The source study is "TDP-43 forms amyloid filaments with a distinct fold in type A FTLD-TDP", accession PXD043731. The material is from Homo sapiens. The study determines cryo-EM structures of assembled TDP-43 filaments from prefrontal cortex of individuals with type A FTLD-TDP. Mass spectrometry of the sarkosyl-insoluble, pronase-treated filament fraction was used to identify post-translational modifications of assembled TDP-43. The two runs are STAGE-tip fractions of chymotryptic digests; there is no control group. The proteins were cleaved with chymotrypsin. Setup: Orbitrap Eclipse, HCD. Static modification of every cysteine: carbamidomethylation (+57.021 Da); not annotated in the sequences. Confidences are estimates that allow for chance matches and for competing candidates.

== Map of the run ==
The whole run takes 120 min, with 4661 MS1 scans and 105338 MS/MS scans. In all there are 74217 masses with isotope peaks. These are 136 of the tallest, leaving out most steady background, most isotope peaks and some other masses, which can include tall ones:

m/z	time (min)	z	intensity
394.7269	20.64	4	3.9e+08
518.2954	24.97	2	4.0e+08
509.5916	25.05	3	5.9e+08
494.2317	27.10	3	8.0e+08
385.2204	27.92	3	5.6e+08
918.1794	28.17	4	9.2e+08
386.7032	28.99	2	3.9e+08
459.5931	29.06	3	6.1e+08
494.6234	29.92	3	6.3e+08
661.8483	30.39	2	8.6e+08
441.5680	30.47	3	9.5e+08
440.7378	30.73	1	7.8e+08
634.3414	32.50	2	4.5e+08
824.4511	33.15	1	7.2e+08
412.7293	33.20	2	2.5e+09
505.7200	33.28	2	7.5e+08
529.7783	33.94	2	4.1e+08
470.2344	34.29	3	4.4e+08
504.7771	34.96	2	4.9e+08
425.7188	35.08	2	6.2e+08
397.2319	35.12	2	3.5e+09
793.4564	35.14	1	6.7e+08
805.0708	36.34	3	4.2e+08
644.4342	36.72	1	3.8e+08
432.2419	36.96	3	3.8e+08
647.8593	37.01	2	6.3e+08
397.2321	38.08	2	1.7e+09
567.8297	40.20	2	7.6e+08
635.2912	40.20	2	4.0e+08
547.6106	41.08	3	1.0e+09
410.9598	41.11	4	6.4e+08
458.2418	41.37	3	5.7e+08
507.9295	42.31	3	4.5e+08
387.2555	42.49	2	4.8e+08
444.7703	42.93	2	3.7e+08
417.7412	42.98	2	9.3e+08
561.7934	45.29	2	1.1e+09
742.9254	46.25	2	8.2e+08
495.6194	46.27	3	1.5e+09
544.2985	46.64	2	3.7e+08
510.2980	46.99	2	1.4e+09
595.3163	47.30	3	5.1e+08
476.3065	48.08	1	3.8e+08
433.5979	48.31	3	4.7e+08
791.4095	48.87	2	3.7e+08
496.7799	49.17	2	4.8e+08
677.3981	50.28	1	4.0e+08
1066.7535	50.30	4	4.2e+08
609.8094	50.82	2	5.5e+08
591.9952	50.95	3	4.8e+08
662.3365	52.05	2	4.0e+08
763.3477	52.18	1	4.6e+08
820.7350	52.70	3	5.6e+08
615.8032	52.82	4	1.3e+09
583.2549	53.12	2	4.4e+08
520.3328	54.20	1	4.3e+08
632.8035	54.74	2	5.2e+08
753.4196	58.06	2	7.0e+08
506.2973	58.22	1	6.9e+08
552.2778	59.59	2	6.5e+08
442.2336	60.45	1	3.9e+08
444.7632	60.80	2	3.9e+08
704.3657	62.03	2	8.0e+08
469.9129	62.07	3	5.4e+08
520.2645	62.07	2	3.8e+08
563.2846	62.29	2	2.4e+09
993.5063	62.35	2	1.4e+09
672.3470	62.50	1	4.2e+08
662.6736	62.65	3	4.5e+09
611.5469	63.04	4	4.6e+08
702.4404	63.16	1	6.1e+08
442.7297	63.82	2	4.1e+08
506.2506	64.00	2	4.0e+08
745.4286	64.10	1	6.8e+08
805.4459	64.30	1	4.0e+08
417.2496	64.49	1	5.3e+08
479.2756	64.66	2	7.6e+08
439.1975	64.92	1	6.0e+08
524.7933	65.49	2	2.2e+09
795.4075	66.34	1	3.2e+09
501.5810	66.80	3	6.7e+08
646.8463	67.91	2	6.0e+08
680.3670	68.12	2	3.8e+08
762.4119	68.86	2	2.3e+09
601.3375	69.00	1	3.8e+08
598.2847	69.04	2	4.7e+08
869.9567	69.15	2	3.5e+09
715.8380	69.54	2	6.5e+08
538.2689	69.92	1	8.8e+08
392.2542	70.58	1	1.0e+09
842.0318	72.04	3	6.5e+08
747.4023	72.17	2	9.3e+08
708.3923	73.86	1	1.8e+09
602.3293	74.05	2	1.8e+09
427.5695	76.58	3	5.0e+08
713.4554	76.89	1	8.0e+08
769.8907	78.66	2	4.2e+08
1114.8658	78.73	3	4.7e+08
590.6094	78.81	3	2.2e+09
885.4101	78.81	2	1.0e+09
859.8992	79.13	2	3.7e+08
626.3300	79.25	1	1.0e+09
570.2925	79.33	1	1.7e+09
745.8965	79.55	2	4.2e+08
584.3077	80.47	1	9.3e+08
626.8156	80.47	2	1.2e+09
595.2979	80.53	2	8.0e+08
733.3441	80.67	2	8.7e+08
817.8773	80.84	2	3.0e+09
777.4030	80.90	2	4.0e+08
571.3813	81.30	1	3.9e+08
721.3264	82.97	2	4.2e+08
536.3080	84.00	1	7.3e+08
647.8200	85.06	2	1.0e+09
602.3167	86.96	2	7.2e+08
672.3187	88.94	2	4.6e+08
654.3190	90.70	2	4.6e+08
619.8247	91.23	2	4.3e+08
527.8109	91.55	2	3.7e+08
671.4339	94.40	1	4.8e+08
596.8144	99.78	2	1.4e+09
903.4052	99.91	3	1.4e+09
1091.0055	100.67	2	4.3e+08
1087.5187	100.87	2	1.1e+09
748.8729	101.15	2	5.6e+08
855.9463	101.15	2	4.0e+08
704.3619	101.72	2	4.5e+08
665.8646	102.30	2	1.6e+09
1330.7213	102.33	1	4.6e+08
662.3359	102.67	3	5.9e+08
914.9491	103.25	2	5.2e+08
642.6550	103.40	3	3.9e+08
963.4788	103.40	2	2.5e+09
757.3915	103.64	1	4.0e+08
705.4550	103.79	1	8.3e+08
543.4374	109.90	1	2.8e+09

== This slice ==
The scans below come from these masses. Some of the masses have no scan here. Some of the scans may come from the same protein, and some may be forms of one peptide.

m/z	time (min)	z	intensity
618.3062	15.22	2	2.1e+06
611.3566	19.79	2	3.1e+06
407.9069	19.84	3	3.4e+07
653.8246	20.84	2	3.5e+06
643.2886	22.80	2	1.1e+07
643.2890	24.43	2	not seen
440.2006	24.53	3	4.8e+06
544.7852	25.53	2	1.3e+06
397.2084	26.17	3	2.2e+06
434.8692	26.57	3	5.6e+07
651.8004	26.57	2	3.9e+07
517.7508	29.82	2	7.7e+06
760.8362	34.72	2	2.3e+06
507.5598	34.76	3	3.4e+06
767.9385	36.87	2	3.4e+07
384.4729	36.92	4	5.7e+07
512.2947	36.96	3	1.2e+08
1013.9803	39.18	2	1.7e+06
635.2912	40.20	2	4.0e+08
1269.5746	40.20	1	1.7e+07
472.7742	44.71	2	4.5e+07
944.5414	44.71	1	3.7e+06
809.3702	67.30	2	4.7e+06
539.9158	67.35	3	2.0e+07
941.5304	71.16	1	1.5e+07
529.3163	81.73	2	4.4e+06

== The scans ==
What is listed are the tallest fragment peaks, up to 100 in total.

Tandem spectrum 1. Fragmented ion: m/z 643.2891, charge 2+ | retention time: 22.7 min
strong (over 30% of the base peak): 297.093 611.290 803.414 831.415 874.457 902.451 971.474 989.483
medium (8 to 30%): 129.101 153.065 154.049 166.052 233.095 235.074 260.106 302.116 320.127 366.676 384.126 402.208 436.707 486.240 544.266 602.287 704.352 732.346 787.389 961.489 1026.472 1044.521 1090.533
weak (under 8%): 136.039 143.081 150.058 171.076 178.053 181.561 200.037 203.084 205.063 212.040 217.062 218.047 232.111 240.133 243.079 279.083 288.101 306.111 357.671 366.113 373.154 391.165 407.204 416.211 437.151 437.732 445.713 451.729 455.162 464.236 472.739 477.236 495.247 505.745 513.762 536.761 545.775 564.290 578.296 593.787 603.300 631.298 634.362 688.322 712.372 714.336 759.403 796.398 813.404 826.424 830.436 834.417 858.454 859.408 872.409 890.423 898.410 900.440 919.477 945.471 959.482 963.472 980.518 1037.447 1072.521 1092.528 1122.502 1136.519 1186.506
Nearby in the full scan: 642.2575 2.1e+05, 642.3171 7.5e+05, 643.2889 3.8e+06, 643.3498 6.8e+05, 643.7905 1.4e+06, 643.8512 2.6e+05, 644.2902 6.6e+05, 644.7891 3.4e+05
Assignments: 150.06 -> y1; 297.09 -> y2; 384.13 -> y3; 455.16 -> y4; 898.41 -> y8; 1026.47 -> y9; 1186.51 -> y10; 260.11 -> b2; 544.27 -> b4; 631.30 -> b5; 732.35 -> b6; 366.68 -> b6^2+; 831.42 -> b7; 416.21 -> b7^2+; 902.45 -> b8; 451.73 -> b8^2+; 989.48 -> b9; 495.25 -> b9^2+; 1136.52 -> b10; 233.10 -> y2-CH4SO; 279.08 -> y2-H2O; 320.13 -> y3-CH4SO; 366.11 -> y3-H2O; 391.17 -> y4-CH4SO; 437.15 -> y4-H2O; 834.42 -> y8-CH4SO; 1122.50 -> y10-CH4SO; 714.34 -> b6-H2O; 357.67 -> b6-H2O^2+; 813.40 -> b7-H2O; 407.20 -> b7-H2O^2+; 971.47 -> b9-H2O; 486.24 -> b9-H2O^2+; 1072.52 -> b10-CH4SO; 232.11 -> a2; 603.30 -> a5; 704.35 -> a6; 803.41 -> a7; 874.46 -> a8; 961.49 -> a9; 611.29 -> p-CH4SO^2+; 217.06 -> SM[Oxidation]-H2O internal; 235.07 -> SM[Oxidation] internal; 288.10 -> ASM[Oxidation]-H2O internal; 306.11 -> ASM[Oxidation] internal
Candidate peptides:
1) VCQRSTVASM[Oxidation]M (prob. 95%)
Protein: Calcium/calmodulin-dependent protein kinase type II subunit beta (CAMK2B, Q13554) (or a close relative)

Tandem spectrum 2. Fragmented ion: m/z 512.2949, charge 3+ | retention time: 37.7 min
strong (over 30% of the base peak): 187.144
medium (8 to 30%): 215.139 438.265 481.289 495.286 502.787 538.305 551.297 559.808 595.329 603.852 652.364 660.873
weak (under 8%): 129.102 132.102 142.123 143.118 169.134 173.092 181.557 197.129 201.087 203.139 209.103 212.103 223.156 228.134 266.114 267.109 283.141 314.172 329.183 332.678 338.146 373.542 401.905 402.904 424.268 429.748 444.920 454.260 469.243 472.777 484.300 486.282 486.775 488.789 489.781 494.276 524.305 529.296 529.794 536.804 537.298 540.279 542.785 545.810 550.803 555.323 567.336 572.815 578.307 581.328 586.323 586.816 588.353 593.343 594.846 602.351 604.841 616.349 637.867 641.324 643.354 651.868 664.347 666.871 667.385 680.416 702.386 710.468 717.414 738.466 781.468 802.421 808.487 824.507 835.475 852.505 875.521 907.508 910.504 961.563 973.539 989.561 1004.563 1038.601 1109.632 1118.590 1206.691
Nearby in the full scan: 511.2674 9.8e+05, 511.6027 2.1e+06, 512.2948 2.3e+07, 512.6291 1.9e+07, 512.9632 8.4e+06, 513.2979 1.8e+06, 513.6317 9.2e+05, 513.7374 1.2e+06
Assignments: 132.10 -> y1; 203.14 -> y2; 469.24 -> y4; 540.28 -> y5; 641.32 -> y6; 910.50 -> y8; 1038.60 -> y9; 1109.63 -> y10; 555.32 -> y10^2+; 1206.69 -> y11; 603.85 -> y11^2+; 402.90 -> y11^3+; 660.87 -> y12^2+; 717.41 -> y13^2+; 215.14 -> b2; 329.18 -> b3; 781.47 -> b7; 602.35 -> b11^2+; 666.87 -> b12^2+; 702.39 -> b13^2+; 314.17 -> y3-H2O; 594.85 -> y11-H2O^2+; 595.33 -> y11-NH3^2+; 651.87 -> y12-H2O^2+; 652.36 -> y12-NH3^2+; 197.13 -> b2-H2O; 593.34 -> b11-H2O^2+; 187.14 -> a2; 173.09 -> TA internal; 201.09 -> EA internal; 209.10 -> AH internal; 212.10 -> NP internal; 228.13 -> IN internal; 267.11 -> HE internal; 283.14 -> NPA internal; 338.15 -> AHE internal
Candidate peptides:
1) TINPAKRITAHEAL (prob. 99%)
Protein: Calcium/calmodulin-dependent protein kinase type II subunit beta (CAMK2B, Q13554)

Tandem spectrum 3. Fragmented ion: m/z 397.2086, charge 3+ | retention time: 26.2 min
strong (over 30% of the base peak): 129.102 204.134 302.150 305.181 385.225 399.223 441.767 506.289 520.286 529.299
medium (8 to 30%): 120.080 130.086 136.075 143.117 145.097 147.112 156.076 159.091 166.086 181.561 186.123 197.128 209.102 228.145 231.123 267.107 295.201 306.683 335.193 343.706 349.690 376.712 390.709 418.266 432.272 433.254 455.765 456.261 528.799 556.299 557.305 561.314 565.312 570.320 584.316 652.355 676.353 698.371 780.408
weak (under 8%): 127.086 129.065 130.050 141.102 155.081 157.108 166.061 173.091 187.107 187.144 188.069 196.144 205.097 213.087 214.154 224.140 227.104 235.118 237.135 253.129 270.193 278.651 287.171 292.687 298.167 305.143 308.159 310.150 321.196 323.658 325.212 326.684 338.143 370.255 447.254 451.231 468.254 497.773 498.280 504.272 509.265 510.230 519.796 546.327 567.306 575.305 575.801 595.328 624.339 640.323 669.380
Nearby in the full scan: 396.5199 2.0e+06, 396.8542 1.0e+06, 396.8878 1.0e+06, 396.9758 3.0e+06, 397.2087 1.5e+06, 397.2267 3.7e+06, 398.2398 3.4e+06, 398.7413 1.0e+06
Assignments: 205.10 -> y1; 302.15 -> y2; 567.31 -> y4; 509.27 -> y8^2+; 173.09 -> b2; 310.15 -> b3; 510.23 -> b5; 155.08 -> b2-H2O; 145.10 -> a2; 159.09 -> immonium W
Candidate peptides:
1) TAHEALKHPW (prob. 80%)
Protein: Calcium/calmodulin-dependent protein kinase type II subunit beta (CAMK2B, Q13554), if the peptide is right

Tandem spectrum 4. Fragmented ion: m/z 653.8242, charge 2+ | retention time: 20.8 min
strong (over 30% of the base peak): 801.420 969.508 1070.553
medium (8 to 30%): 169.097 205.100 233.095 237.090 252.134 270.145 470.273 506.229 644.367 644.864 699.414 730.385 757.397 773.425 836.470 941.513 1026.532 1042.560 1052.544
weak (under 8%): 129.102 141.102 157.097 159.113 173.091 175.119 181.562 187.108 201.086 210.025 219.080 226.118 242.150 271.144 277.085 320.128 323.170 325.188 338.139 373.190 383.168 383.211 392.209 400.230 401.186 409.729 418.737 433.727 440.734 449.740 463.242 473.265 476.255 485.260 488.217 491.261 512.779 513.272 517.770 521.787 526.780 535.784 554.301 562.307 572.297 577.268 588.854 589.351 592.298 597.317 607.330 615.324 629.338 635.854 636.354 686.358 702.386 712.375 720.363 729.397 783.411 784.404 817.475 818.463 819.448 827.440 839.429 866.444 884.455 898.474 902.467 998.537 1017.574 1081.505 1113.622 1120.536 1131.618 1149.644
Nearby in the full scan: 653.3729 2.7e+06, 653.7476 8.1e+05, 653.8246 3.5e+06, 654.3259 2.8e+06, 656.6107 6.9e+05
Assignments: 237.09 -> y2; 338.14 -> y3; 506.23 -> y5; 577.27 -> y6; 1120.54 -> y11; 187.11 -> b2; 400.23 -> b4; 629.34 -> b6; 730.39 -> b7; 801.42 -> b8; 898.47 -> b9; 449.74 -> b9^2+; 969.51 -> b10; 485.26 -> b10^2+; 1070.55 -> b11; 535.78 -> b11^2+; 219.08 -> y2-H2O; 320.13 -> y3-H2O; 488.22 -> y5-H2O; 169.10 -> b2-H2O; 226.12 -> b3-H2O; 712.38 -> b7-H2O; 783.41 -> b8-H2O; 784.40 -> b8-NH3; 392.21 -> b8-H2O^2+; 440.73 -> b9-H2O^2+; 476.26 -> b10-H2O^2+; 1052.54 -> b11-H2O; 526.78 -> b11-H2O^2+; 592.30 -> b12-H2O^2+; 159.11 -> a2; 702.39 -> a7; 773.43 -> a8; 941.51 -> a10; 1042.56 -> a11; 129.10 -> VG-CO internal; 157.10 -> VG internal; 173.09 -> TA internal; 205.10 -> TM-CO internal; 233.10 -> TM internal; 252.13 -> TAP-H2O internal; 270.15 -> TAP internal; 401.19 -> PATM internal
Candidate peptides:
1) SVGRQTTAPATMS (prob. 99%)
Protein: Calcium/calmodulin-dependent protein kinase type II subunit beta (CAMK2B, Q13554)

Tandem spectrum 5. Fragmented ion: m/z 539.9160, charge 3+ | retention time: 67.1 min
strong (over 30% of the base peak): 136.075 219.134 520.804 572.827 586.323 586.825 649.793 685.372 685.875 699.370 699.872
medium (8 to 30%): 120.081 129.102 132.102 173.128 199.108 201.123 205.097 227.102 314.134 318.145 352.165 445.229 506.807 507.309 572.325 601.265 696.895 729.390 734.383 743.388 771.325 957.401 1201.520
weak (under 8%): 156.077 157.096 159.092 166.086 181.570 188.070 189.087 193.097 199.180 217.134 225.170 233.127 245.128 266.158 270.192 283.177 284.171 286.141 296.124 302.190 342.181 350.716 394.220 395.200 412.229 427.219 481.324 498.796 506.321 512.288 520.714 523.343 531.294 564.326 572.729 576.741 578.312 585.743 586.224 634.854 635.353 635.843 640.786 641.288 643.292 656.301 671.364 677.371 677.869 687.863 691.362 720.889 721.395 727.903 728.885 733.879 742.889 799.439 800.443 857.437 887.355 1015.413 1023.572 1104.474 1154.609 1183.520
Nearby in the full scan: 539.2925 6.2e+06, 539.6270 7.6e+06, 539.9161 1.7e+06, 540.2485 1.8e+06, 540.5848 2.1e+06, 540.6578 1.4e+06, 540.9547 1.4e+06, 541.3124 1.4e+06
Assignments: 284.17 -> y2; 412.23 -> y3; 656.30 -> y5; 771.33 -> y6; 957.40 -> y7; 1104.47 -> y8; 1201.52 -> y9; 601.27 -> y9^2+; 649.79 -> y10^2+; 157.10 -> b2; 394.22 -> y3-H2O; 395.20 -> y3-NH3; 1183.52 -> y9-H2O; 640.79 -> y10-H2O^2+; 129.10 -> a2; 120.08 -> immonium F; 136.08 -> immonium Y; 159.09 -> immonium W; 641.29 -> y10-H2O^2+ iso1
Candidate peptides:
1) VGYPPFWDEDQHK (prob. 99%)
Protein: Calcium/calmodulin-dependent protein kinase type II subunit beta (CAMK2B, Q13554) (or a close relative)

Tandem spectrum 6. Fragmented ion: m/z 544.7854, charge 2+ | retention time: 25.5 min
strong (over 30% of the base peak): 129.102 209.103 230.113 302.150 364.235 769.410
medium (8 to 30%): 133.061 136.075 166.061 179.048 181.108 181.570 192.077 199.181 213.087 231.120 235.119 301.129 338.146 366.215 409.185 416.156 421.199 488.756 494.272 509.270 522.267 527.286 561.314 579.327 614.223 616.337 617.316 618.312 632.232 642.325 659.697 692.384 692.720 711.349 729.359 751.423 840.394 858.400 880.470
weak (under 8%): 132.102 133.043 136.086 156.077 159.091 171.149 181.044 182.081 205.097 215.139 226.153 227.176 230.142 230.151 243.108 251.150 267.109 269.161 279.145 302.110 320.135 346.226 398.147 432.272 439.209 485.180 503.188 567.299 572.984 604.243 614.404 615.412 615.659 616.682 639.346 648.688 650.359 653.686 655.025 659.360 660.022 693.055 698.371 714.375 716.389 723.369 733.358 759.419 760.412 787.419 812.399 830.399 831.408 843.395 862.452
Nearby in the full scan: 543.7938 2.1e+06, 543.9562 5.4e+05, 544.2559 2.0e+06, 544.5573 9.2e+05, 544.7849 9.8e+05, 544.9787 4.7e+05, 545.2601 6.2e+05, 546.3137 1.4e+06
Assignments: 205.10 -> y1; 302.15 -> y2; 439.21 -> y3; 567.30 -> y4; 751.42 -> y6; 880.47 -> y7; 509.27 -> y8^2+; 209.10 -> b2; 338.15 -> b3; 409.19 -> b4; 522.27 -> b5; 650.36 -> b6; 787.42 -> b7; 421.20 -> y3-H2O; 862.45 -> y7-H2O; 320.14 -> b3-H2O; 769.41 -> b7-H2O; 181.11 -> a2; 494.27 -> a5; 159.09 -> immonium W
Candidate peptides:
1) AHEALKHPW (prob. 99%)
Protein: Calcium/calmodulin-dependent protein kinase type II subunit beta (CAMK2B, Q13554)

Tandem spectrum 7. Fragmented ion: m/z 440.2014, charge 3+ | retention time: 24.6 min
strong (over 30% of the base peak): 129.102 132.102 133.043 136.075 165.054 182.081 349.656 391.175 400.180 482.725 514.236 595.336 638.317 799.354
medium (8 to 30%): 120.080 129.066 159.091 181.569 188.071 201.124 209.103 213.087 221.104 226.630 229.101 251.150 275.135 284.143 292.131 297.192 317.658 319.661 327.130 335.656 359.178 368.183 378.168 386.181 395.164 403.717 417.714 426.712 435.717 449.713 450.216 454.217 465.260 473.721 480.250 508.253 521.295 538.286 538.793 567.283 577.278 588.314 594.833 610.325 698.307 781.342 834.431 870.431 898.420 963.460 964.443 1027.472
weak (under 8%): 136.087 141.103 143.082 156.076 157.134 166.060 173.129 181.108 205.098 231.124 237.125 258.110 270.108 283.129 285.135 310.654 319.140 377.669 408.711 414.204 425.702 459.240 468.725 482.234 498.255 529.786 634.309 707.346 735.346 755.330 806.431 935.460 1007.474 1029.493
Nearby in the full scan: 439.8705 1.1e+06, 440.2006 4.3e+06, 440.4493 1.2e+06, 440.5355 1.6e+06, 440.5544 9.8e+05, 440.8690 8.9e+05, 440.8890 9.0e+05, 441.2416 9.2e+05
Assignments: 132.10 -> y1; 292.13 -> y2; 221.10 -> b3^2+; 285.14 -> b4^2+; 698.31 -> b5; 349.66 -> b5^2+; 799.35 -> b6; 400.18 -> b6^2+; 898.42 -> b7; 449.71 -> b7^2+; 1027.47 -> b8; 514.24 -> b8^2+; 577.28 -> y9-H2O^2+; 634.31 -> b5-CH4SO; 781.34 -> b6-H2O; 391.18 -> b6-H2O^2+; 963.46 -> b8-CH4SO; 870.43 -> a7; 133.04 -> immonium C(cam)
Candidate peptides:
1) M[Oxidation]HRQETVECL (prob. 95%)
Protein: Calcium/calmodulin-dependent protein kinase type II subunit beta (CAMK2B, Q13554) (or a close relative)

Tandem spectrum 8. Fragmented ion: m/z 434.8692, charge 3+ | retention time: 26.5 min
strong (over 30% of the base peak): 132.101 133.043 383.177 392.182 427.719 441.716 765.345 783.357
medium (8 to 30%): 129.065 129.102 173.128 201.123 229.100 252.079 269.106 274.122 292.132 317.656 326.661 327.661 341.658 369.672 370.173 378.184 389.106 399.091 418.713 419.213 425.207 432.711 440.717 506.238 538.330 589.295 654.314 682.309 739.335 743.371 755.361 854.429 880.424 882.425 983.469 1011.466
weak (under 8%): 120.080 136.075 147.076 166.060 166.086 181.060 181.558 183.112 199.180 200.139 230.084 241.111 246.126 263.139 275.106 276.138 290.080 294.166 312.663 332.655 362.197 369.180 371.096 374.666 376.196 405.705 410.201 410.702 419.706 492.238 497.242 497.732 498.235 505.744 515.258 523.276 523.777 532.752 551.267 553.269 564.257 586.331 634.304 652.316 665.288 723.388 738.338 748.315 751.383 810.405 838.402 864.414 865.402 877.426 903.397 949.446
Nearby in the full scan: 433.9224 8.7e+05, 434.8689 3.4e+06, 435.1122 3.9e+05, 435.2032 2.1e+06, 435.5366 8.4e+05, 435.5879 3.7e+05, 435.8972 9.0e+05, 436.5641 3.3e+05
Relative to scan 7, this peptide measures about 16.00 Da lighter. The peaks in common include that scan's y1 and y2. Moved by the same mass, divided by the ion's charge: that scan's b5 to 682.31, b5^2+ to 341.66, b6 to 783.36, b6^2+ to 392.18, b7 to 882.43.
Assignments: 132.10 -> y1; 292.13 -> y2; 269.11 -> b2; 425.21 -> b3; 553.27 -> b4; 682.31 -> b5; 341.66 -> b5^2+; 783.36 -> b6; 392.18 -> b6^2+; 882.43 -> b7; 441.72 -> b7^2+; 1011.47 -> b8; 506.24 -> b8^2+; 274.12 -> y2-H2O; 665.29 -> b5-NH3; 332.66 -> b5-H2O^2+; 765.35 -> b6-H2O; 383.18 -> b6-H2O^2+; 864.41 -> b7-H2O; 865.40 -> b7-NH3; 432.71 -> b7-H2O^2+; 241.11 -> a2; 654.31 -> a5; 755.36 -> a6; 854.43 -> a7; 983.47 -> a8; 173.13 -> TV-CO internal; 183.11 -> TV-H2O internal; 201.12 -> TV internal; 290.08 -> EC internal; 294.17 -> HR internal; 515.26 -> RQET internal; 551.27 -> HRQE internal; 133.04 -> immonium C(cam)
Candidate peptides:
1) MHRQETVECL (prob. 99%)
Protein: Calcium/calmodulin-dependent protein kinase type II subunit beta (CAMK2B, Q13554) (or a close relative)

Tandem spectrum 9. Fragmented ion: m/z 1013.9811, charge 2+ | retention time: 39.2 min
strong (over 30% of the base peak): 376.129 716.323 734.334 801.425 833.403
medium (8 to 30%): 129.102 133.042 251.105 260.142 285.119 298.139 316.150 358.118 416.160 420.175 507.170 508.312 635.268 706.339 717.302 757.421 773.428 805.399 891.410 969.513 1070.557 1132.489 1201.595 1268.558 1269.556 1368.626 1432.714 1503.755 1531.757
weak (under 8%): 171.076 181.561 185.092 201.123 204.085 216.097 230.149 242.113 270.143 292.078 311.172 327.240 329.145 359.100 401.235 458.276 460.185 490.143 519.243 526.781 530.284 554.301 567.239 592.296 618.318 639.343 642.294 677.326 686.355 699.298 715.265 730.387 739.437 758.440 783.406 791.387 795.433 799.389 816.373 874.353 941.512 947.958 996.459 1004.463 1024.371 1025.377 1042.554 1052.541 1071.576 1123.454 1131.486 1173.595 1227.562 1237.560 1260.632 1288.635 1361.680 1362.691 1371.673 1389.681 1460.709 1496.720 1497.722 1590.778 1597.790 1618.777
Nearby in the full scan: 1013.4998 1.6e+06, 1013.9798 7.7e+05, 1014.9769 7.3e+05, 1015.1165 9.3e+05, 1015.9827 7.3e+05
Compared with scan 4, the neutral mass is about 720.31 Da heavier. Shared peaks include scan 4's b7, b8, b10 and b11. Shifted by that mass: that scan's b9 to 1618.78 (b17 here).
Assignments: 251.11 -> y2; 567.24 -> y6; 730.39 -> b7; 801.43 -> b8; 969.51 -> b10; 1070.56 -> b11; 1201.60 -> b12; 1288.64 -> b13; 1389.68 -> b14; 1460.71 -> b15; 1531.76 -> b16; 1618.78 -> b17; 783.41 -> b8-H2O; 1052.54 -> b11-H2O; 526.78 -> b11-H2O^2+; 592.30 -> b12-H2O^2+; 1371.67 -> b14-H2O; 773.43 -> a8; 941.51 -> a10; 1260.63 -> a13; 1361.68 -> a14; 1432.71 -> a15; 1503.76 -> a16; 1362.69 -> a14 iso1
Candidate peptides:
1) SVGRQTTAPATMSTAASGTTM (prob. 99%)
Protein: Calcium/calmodulin-dependent protein kinase type II subunit beta (CAMK2B, Q13554)

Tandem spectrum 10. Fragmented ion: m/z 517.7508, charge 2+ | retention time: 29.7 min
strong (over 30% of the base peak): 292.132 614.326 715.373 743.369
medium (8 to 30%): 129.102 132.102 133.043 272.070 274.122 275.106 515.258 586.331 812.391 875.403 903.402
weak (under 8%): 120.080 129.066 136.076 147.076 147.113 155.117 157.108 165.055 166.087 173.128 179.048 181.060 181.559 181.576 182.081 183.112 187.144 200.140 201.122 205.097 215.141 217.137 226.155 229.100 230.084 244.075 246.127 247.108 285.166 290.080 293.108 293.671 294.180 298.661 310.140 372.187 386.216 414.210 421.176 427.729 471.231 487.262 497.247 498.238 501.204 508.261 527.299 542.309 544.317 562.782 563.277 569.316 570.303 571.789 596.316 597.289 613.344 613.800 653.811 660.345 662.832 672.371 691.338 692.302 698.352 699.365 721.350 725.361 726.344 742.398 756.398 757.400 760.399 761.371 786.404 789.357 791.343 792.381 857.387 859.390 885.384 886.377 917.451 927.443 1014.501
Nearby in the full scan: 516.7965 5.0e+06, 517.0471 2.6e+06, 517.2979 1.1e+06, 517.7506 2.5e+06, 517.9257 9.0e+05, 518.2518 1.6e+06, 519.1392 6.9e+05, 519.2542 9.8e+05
Against scan 8, this peptide measures about 268.10 Da lighter. Shared peaks include scan 8's y1 and y2. Moved by the same mass: scan 8's b4 to 285.17 (b2 here), b5 to 414.21 (b3 here), b6 to 515.26 (b4 here), b7 to 614.33 (b5 here), b8 to 743.37 (b6 here).
Assignments: 132.10 -> y1; 292.13 -> y2; 421.18 -> y3; 285.17 -> b2; 414.21 -> b3; 515.26 -> b4; 614.33 -> b5; 743.37 -> b6; 372.19 -> b6^2+; 903.40 -> b7; 274.12 -> y2-H2O; 497.25 -> b4-H2O; 596.32 -> b5-H2O; 298.66 -> b5-H2O^2+; 725.36 -> b6-H2O; 726.34 -> b6-NH3; 885.38 -> b7-H2O; 886.38 -> b7-NH3; 386.22 -> a3; 487.26 -> a4; 586.33 -> a5; 715.37 -> a6; 875.40 -> a7; 173.13 -> TV-CO internal; 183.11 -> TV-H2O internal; 201.12 -> TV internal; 272.07 -> EC-H2O internal; 290.08 -> EC internal; 133.04 -> immonium C(cam)
Candidate peptides:
1) RQETVECL (prob. 99%)
Protein: Calcium/calmodulin-dependent protein kinase type II subunit beta (CAMK2B, Q13554) (or a close relative)

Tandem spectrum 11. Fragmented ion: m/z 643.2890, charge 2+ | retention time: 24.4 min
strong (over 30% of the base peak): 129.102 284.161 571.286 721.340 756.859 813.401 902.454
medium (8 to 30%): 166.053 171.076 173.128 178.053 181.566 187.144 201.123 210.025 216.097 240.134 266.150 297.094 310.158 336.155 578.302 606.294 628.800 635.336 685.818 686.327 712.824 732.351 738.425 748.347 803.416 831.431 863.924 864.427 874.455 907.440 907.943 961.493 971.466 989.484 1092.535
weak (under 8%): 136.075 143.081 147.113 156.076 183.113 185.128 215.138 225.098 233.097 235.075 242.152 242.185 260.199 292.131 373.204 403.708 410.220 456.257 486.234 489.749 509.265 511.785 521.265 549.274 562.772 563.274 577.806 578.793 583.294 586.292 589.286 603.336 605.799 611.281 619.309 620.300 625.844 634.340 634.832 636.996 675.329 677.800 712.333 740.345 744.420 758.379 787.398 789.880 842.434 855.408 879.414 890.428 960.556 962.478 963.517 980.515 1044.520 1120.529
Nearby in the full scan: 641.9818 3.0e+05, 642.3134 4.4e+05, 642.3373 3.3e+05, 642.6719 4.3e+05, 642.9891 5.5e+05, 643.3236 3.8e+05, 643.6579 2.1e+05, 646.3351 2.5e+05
Same precursor as scan 1, but 2 min later. A modification may sit on another residue here, which would move the fragments between the two sites. Recurring here: that scan's b6, b7, b8, b9 and y2.
Assignments: 166.05 -> y1; 297.09 -> y2; 732.35 -> b6; 831.43 -> b7; 902.45 -> b8; 989.48 -> b9; 1120.53 -> b10; 233.10 -> y2-CH4SO; 962.48 -> y9-CH4SO; 813.40 -> b7-H2O; 971.47 -> b9-H2O; 486.23 -> b9-H2O^2+; 874.46 -> a8; 961.49 -> a9; 1092.54 -> a10
Candidate peptides:
1) VCQRSTVASMM[Oxidation] (prob. 80%)
Protein: Calcium/calmodulin-dependent protein kinase type II subunit beta (CAMK2B, Q13554) (or a close relative), if the peptide is right

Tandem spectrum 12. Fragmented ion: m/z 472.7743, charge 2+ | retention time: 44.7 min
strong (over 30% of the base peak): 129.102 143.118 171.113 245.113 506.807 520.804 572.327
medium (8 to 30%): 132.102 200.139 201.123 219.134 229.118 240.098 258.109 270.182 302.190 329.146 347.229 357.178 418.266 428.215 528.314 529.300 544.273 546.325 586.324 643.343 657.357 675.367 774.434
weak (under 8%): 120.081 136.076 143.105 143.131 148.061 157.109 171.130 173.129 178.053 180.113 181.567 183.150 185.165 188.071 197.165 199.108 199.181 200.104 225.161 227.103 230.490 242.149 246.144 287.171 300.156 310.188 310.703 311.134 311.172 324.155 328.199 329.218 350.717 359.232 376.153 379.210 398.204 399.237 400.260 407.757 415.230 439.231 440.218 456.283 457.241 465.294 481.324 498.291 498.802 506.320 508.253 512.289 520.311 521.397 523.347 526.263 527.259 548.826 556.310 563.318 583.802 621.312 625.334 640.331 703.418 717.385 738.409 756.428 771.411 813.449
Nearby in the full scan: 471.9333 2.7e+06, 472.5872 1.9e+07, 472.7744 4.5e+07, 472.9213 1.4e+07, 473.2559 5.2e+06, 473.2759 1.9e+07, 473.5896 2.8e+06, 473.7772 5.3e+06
Assignments: 132.10 -> y1; 219.13 -> y2; 347.23 -> y3; 418.27 -> y4; 546.33 -> y5; 675.37 -> y6; 774.43 -> y7; 171.11 -> b2; 270.18 -> b3; 813.45 -> b8; 201.12 -> y2-H2O; 329.22 -> y3-H2O; 400.26 -> y4-H2O; 528.31 -> y5-H2O; 529.30 -> y5-NH3; 657.36 -> y6-H2O; 756.43 -> y7-H2O; 379.21 -> y7-NH3^2+; 143.12 -> a2; 287.17 -> AKS internal; 311.13 -> EQA-H2O internal; 328.20 -> QAK internal; 329.15 -> EQA internal; 357.18 -> VEQ internal; 415.23 -> QAKS internal; 428.22 -> VEQA internal; 457.24 -> EQAK internal
Candidate peptides:
1) GLVEQAKSL (prob. 99%)
Protein: Calcium/calmodulin-dependent protein kinase type II subunit beta (CAMK2B, Q13554)

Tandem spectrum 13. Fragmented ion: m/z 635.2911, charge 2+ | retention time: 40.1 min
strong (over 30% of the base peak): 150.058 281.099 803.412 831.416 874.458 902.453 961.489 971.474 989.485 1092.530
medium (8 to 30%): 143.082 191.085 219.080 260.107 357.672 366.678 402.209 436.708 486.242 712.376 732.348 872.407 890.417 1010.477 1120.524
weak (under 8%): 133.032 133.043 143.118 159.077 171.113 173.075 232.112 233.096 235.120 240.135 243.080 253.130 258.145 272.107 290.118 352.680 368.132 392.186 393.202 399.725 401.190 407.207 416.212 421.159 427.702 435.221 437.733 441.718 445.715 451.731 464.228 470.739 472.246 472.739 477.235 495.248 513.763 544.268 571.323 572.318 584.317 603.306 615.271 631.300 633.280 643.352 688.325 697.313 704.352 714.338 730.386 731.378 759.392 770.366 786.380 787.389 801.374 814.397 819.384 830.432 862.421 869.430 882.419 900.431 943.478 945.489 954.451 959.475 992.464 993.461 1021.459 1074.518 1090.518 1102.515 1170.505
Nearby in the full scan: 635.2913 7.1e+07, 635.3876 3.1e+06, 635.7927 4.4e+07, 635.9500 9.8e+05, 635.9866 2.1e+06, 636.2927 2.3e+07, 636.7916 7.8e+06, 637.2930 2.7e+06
Against scan 1, this peptide measures about 16.00 Da lighter. Shared peaks include that scan's b6^2+, b7, b7^2+, b8, b8^2+, b9, b9^2+ and y1. Shifted by that mass: scan 1's b10 to 1120.52, y2 to 281.10, y3 to 368.13, y8 to 882.42, y9 to 1010.48.
Assignments: 150.06 -> y1; 281.10 -> y2; 368.13 -> y3; 882.42 -> y8; 441.72 -> y8^2+; 1010.48 -> y9; 1170.51 -> y10; 260.11 -> b2; 544.27 -> b4; 631.30 -> b5; 732.35 -> b6; 366.68 -> b6^2+; 831.42 -> b7; 416.21 -> b7^2+; 902.45 -> b8; 451.73 -> b8^2+; 989.49 -> b9; 495.25 -> b9^2+; 1120.52 -> b10; 421.16 -> y4-H2O; 992.46 -> y9-H2O; 993.46 -> y9-NH3; 714.34 -> b6-H2O; 357.67 -> b6-H2O^2+; 814.40 -> b7-NH3; 407.21 -> b7-H2O^2+; 971.47 -> b9-H2O; 486.24 -> b9-H2O^2+; 1102.52 -> b10-H2O; 232.11 -> a2; 603.31 -> a5; 704.35 -> a6; 874.46 -> a8; 961.49 -> a9; 1092.53 -> a10; 143.12 -> VA-CO internal; 159.08 -> AS internal; 171.11 -> VA internal; 191.09 -> SM-CO internal; 219.08 -> SM internal; 240.14 -> VAS-H2O internal; 258.15 -> VAS internal; 272.11 -> ASM-H2O internal; 290.12 -> ASM internal; 133.04 -> immonium C(cam)
Candidate peptides:
1) VCQRSTVASMM (prob. 99%)
Protein: Calcium/calmodulin-dependent protein kinase type II subunit beta (CAMK2B, Q13554) (or a close relative)

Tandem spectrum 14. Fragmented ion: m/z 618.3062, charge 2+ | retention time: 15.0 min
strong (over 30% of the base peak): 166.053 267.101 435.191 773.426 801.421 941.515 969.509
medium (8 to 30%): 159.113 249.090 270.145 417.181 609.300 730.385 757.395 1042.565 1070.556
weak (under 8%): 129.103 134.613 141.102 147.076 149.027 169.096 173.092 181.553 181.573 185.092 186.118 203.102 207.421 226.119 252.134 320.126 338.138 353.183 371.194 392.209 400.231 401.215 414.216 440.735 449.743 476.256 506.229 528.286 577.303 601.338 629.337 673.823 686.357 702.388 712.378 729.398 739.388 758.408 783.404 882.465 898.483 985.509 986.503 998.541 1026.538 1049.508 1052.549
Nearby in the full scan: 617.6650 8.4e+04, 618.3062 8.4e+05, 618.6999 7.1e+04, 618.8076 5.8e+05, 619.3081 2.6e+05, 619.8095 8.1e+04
Compared with scan 4, this peptide measures about 71.04 Da lighter. The peaks in common include scan 4's b4, b6, b7, b8, b9, b9^2+, b10 and b11. Shifted by that mass: scan 4's y2 to 166.05 (y1 here), y3 to 267.10 (y2 here), y5 to 435.19 (y4 here), y6 to 506.23 (y5 here), y11 to 1049.51 (y10 here).
Assignments: 166.05 -> y1; 267.10 -> y2; 338.14 -> y3; 435.19 -> y4; 506.23 -> y5; 1049.51 -> y10; 400.23 -> b4; 528.29 -> b5; 629.34 -> b6; 730.39 -> b7; 801.42 -> b8; 401.22 -> b8^2+; 898.48 -> b9; 449.74 -> b9^2+; 969.51 -> b10; 1070.56 -> b11; 203.10 -> y2-CH4SO; 249.09 -> y2-H2O; 320.13 -> y3-H2O; 371.19 -> y4-CH4SO; 417.18 -> y4-H2O; 985.51 -> y10-CH4SO; 169.10 -> b2-H2O; 226.12 -> b3-H2O; 712.38 -> b7-H2O; 783.40 -> b8-H2O; 392.21 -> b8-H2O^2+; 440.74 -> b9-H2O^2+; 476.26 -> b10-H2O^2+; 1052.55 -> b11-H2O; 159.11 -> a2; 601.34 -> a6; 702.39 -> a7; 773.43 -> a8; 941.52 -> a10; 1042.57 -> a11; 609.30 -> p-H2O^2+; 173.09 -> TA internal; 252.13 -> TAP-H2O internal; 270.15 -> TAP internal
Candidate peptides:
1) SVGRQTTAPATM[Oxidation] (prob. 99%)
Protein: Calcium/calmodulin-dependent protein kinase type II subunit beta (CAMK2B, Q13554)

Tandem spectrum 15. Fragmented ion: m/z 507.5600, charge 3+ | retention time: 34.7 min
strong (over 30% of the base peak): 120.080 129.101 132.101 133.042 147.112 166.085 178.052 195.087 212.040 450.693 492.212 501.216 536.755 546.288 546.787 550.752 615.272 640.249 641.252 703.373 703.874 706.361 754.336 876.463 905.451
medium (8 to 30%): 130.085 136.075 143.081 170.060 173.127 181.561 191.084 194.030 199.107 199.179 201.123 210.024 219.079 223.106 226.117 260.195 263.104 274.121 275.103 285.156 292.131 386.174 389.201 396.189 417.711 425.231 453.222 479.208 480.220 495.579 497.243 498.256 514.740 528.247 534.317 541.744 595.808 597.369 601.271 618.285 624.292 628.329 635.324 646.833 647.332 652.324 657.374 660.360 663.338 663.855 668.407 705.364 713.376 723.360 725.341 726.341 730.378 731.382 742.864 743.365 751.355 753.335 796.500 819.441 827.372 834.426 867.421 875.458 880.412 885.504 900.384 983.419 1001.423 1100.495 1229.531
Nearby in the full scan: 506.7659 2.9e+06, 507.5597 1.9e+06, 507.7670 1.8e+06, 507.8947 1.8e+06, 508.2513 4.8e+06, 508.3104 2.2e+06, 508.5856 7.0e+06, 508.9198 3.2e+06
Compared with scan 8, the neutral mass is about 218.07 Da heavier. Shared peaks include scan 8's y1 and y2. Shifted by that mass, divided by the ion's charge: scan 8's b5 to 900.38 (b7 here), b5^2+ to 450.69 (b7^2+ here), b6 to 1001.42 (b8 here), b6^2+ to 501.22 (b8^2+ here), b7 to 1100.50 (b9 here).
Assignments: 132.10 -> y1; 292.13 -> y2; 219.08 -> b2; 386.17 -> b6^2+; 900.38 -> b7; 450.69 -> b7^2+; 1001.42 -> b8; 501.22 -> b8^2+; 1100.50 -> b9; 550.75 -> b9^2+; 1229.53 -> b10; 615.27 -> b10^2+; 274.12 -> y2-H2O; 753.34 -> b6-H2O; 983.42 -> b8-H2O; 492.21 -> b8-H2O^2+; 541.74 -> b9-H2O^2+; 191.08 -> a2; 133.04 -> immonium C(cam)
Candidate peptides:
1) SMMHRQETVECL (prob. 99%)
Protein: Calcium/calmodulin-dependent protein kinase type II subunit beta (CAMK2B, Q13554) (or a close relative)

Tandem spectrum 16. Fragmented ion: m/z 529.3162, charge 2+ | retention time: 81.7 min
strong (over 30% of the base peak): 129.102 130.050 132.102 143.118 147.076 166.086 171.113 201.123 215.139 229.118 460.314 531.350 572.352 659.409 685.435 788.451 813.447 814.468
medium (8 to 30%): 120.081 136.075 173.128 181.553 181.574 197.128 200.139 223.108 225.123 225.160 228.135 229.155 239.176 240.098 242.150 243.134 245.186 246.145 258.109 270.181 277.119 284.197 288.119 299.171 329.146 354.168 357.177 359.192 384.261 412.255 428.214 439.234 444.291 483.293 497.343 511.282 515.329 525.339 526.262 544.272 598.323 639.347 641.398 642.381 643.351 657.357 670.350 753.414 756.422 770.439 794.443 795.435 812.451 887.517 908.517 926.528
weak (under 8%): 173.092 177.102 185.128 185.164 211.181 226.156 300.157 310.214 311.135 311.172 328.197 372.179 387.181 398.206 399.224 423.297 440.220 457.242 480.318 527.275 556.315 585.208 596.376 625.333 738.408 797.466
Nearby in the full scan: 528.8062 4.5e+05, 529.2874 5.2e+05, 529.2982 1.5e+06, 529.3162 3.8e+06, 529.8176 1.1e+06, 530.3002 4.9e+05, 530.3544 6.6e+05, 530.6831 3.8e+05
Compared with scan 12, this peptide measures about 113.08 Da heavier. The peaks in common include scan 12's b2, b3, b8 and y1. Moved by the same mass: scan 12's y3 to 460.31 (y4 here), y4 to 531.35 (y5 here), y5 to 659.41 (y6 here), y6 to 788.45 (y7 here), y7 to 887.52 (y8 here).
Assignments: 132.10 -> y1; 245.19 -> y2; 460.31 -> y4; 531.35 -> y5; 659.41 -> y6; 788.45 -> y7; 887.52 -> y8; 171.11 -> b2; 270.18 -> b3; 399.22 -> b4; 598.32 -> b6; 813.45 -> b8; 926.53 -> b9; 641.40 -> y6-H2O; 642.38 -> y6-NH3; 770.44 -> y7-H2O; 795.44 -> b8-H2O; 908.52 -> b9-H2O; 143.12 -> a2; 311.14 -> EQA-H2O internal; 328.20 -> QAK internal; 329.15 -> EQA internal; 357.18 -> VEQ internal; 428.21 -> VEQA internal; 457.24 -> EQAK internal
Candidate peptides:
1) GLVEQAKSLL (prob. 99%)
Protein: Calcium/calmodulin-dependent protein kinase type II subunit beta (CAMK2B, Q13554)

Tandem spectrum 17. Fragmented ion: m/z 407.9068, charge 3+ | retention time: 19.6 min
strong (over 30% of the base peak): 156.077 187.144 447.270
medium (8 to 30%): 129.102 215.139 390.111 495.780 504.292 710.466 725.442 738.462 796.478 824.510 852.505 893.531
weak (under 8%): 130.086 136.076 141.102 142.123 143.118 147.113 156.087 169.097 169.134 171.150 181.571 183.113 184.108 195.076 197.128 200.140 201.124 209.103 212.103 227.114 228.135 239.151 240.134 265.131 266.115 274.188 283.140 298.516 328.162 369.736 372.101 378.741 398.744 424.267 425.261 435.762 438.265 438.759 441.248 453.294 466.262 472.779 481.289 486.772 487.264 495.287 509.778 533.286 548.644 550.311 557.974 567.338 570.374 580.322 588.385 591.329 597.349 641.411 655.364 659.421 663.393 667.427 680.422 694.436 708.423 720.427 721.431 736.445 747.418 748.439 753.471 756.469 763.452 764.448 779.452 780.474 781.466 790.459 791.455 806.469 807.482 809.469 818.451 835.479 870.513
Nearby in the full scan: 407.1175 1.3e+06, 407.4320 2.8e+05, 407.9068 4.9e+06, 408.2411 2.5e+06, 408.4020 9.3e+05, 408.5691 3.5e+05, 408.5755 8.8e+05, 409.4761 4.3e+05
Against scan 2, the neutral mass is about 313.16 Da lighter. Recurring here: scan 2's b2 and b7. Moved by the same mass: that scan's y4 to 156.08 (y1 here), y5 to 227.11 (y2 here), y6 to 328.16 (y3 here), y8 to 597.35 (y5 here), y9 to 725.44 (y6 here).
Assignments: 156.08 -> y1; 227.11 -> y2; 328.16 -> y3; 441.25 -> y4; 597.35 -> y5; 725.44 -> y6; 796.48 -> y7; 398.74 -> y7^2+; 893.53 -> y8; 447.27 -> y8^2+; 298.52 -> y8^3+; 504.29 -> y9^2+; 215.14 -> b2; 781.47 -> b7; 209.10 -> y2-H2O; 580.32 -> y5-NH3; 779.45 -> y7-NH3; 438.27 -> y8-H2O^2+; 438.76 -> y8-NH3^2+; 495.29 -> y9-H2O^2+; 495.78 -> y9-NH3^2+; 197.13 -> b2-H2O; 763.45 -> b7-H2O; 764.45 -> b7-NH3; 187.14 -> a2; 753.47 -> a7; 141.10 -> PA-CO internal; 169.10 -> PA internal; 184.11 -> NP-CO internal; 200.14 -> AK internal; 212.10 -> NP internal; 228.14 -> IN internal; 283.14 -> NPA internal; 453.29 -> PAKR internal; 667.43 -> PAKRIT internal
Candidate peptides:
1) TINPAKRITAH (prob. 99%)
Protein: Calcium/calmodulin-dependent protein kinase type II subunit beta (CAMK2B, Q13554)

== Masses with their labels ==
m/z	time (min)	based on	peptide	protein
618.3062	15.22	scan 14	SVGRQTTAPATM[Oxidation]	CAMK2B
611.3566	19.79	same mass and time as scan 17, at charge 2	TINPAKRITAH	CAMK2B
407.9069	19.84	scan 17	TINPAKRITAH	CAMK2B
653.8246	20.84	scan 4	SVGRQTTAPATMS	CAMK2B
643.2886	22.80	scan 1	VCQRSTVASM[Oxidation]M	CAMK2B (or a close relative)
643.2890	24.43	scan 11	VCQRSTVASMM[Oxidation] (uncertain)	CAMK2B (or a close relative), if the peptide is right
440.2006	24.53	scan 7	M[Oxidation]HRQETVECL	CAMK2B (or a close relative)
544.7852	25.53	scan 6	AHEALKHPW	CAMK2B
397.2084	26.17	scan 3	TAHEALKHPW (uncertain)	CAMK2B, if the peptide is right
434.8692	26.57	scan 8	MHRQETVECL	CAMK2B (or a close relative)
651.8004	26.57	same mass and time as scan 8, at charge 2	MHRQETVECL	CAMK2B (or a close relative)
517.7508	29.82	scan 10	RQETVECL	CAMK2B (or a close relative)
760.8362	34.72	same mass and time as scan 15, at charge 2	SMMHRQETVECL	CAMK2B (or a close relative)
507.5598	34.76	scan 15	SMMHRQETVECL	CAMK2B (or a close relative)
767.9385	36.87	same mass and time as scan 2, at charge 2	TINPAKRITAHEAL	CAMK2B
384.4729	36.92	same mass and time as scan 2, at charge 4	TINPAKRITAHEAL	CAMK2B
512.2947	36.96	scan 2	TINPAKRITAHEAL	CAMK2B
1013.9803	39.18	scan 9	SVGRQTTAPATMSTAASGTTM	CAMK2B
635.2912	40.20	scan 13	VCQRSTVASMM	CAMK2B (or a close relative)
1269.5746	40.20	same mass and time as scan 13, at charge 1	VCQRSTVASMM	CAMK2B (or a close relative)
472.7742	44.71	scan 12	GLVEQAKSL	CAMK2B
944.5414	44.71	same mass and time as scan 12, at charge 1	GLVEQAKSL	CAMK2B
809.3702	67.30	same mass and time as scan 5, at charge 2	VGYPPFWDEDQHK	CAMK2B (or a close relative)
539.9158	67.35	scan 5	VGYPPFWDEDQHK	CAMK2B (or a close relative)
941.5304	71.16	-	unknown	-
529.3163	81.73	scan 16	GLVEQAKSLL	CAMK2B

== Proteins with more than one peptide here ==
- Scans 1, 2, 4, 5, 6, 7, 8, 9, 10, 12, 13, 14, 15, 16 and 17: 13 peptides of Calcium/calmodulin-dependent protein kinase type II subunit beta (CAMK2B, Q13554). These scans cover residues 209-221, 254-291 and 315-345 of its 666 residues. 5 of the peptides could also come from a close relative. Scans 3 and 11 may belong here too.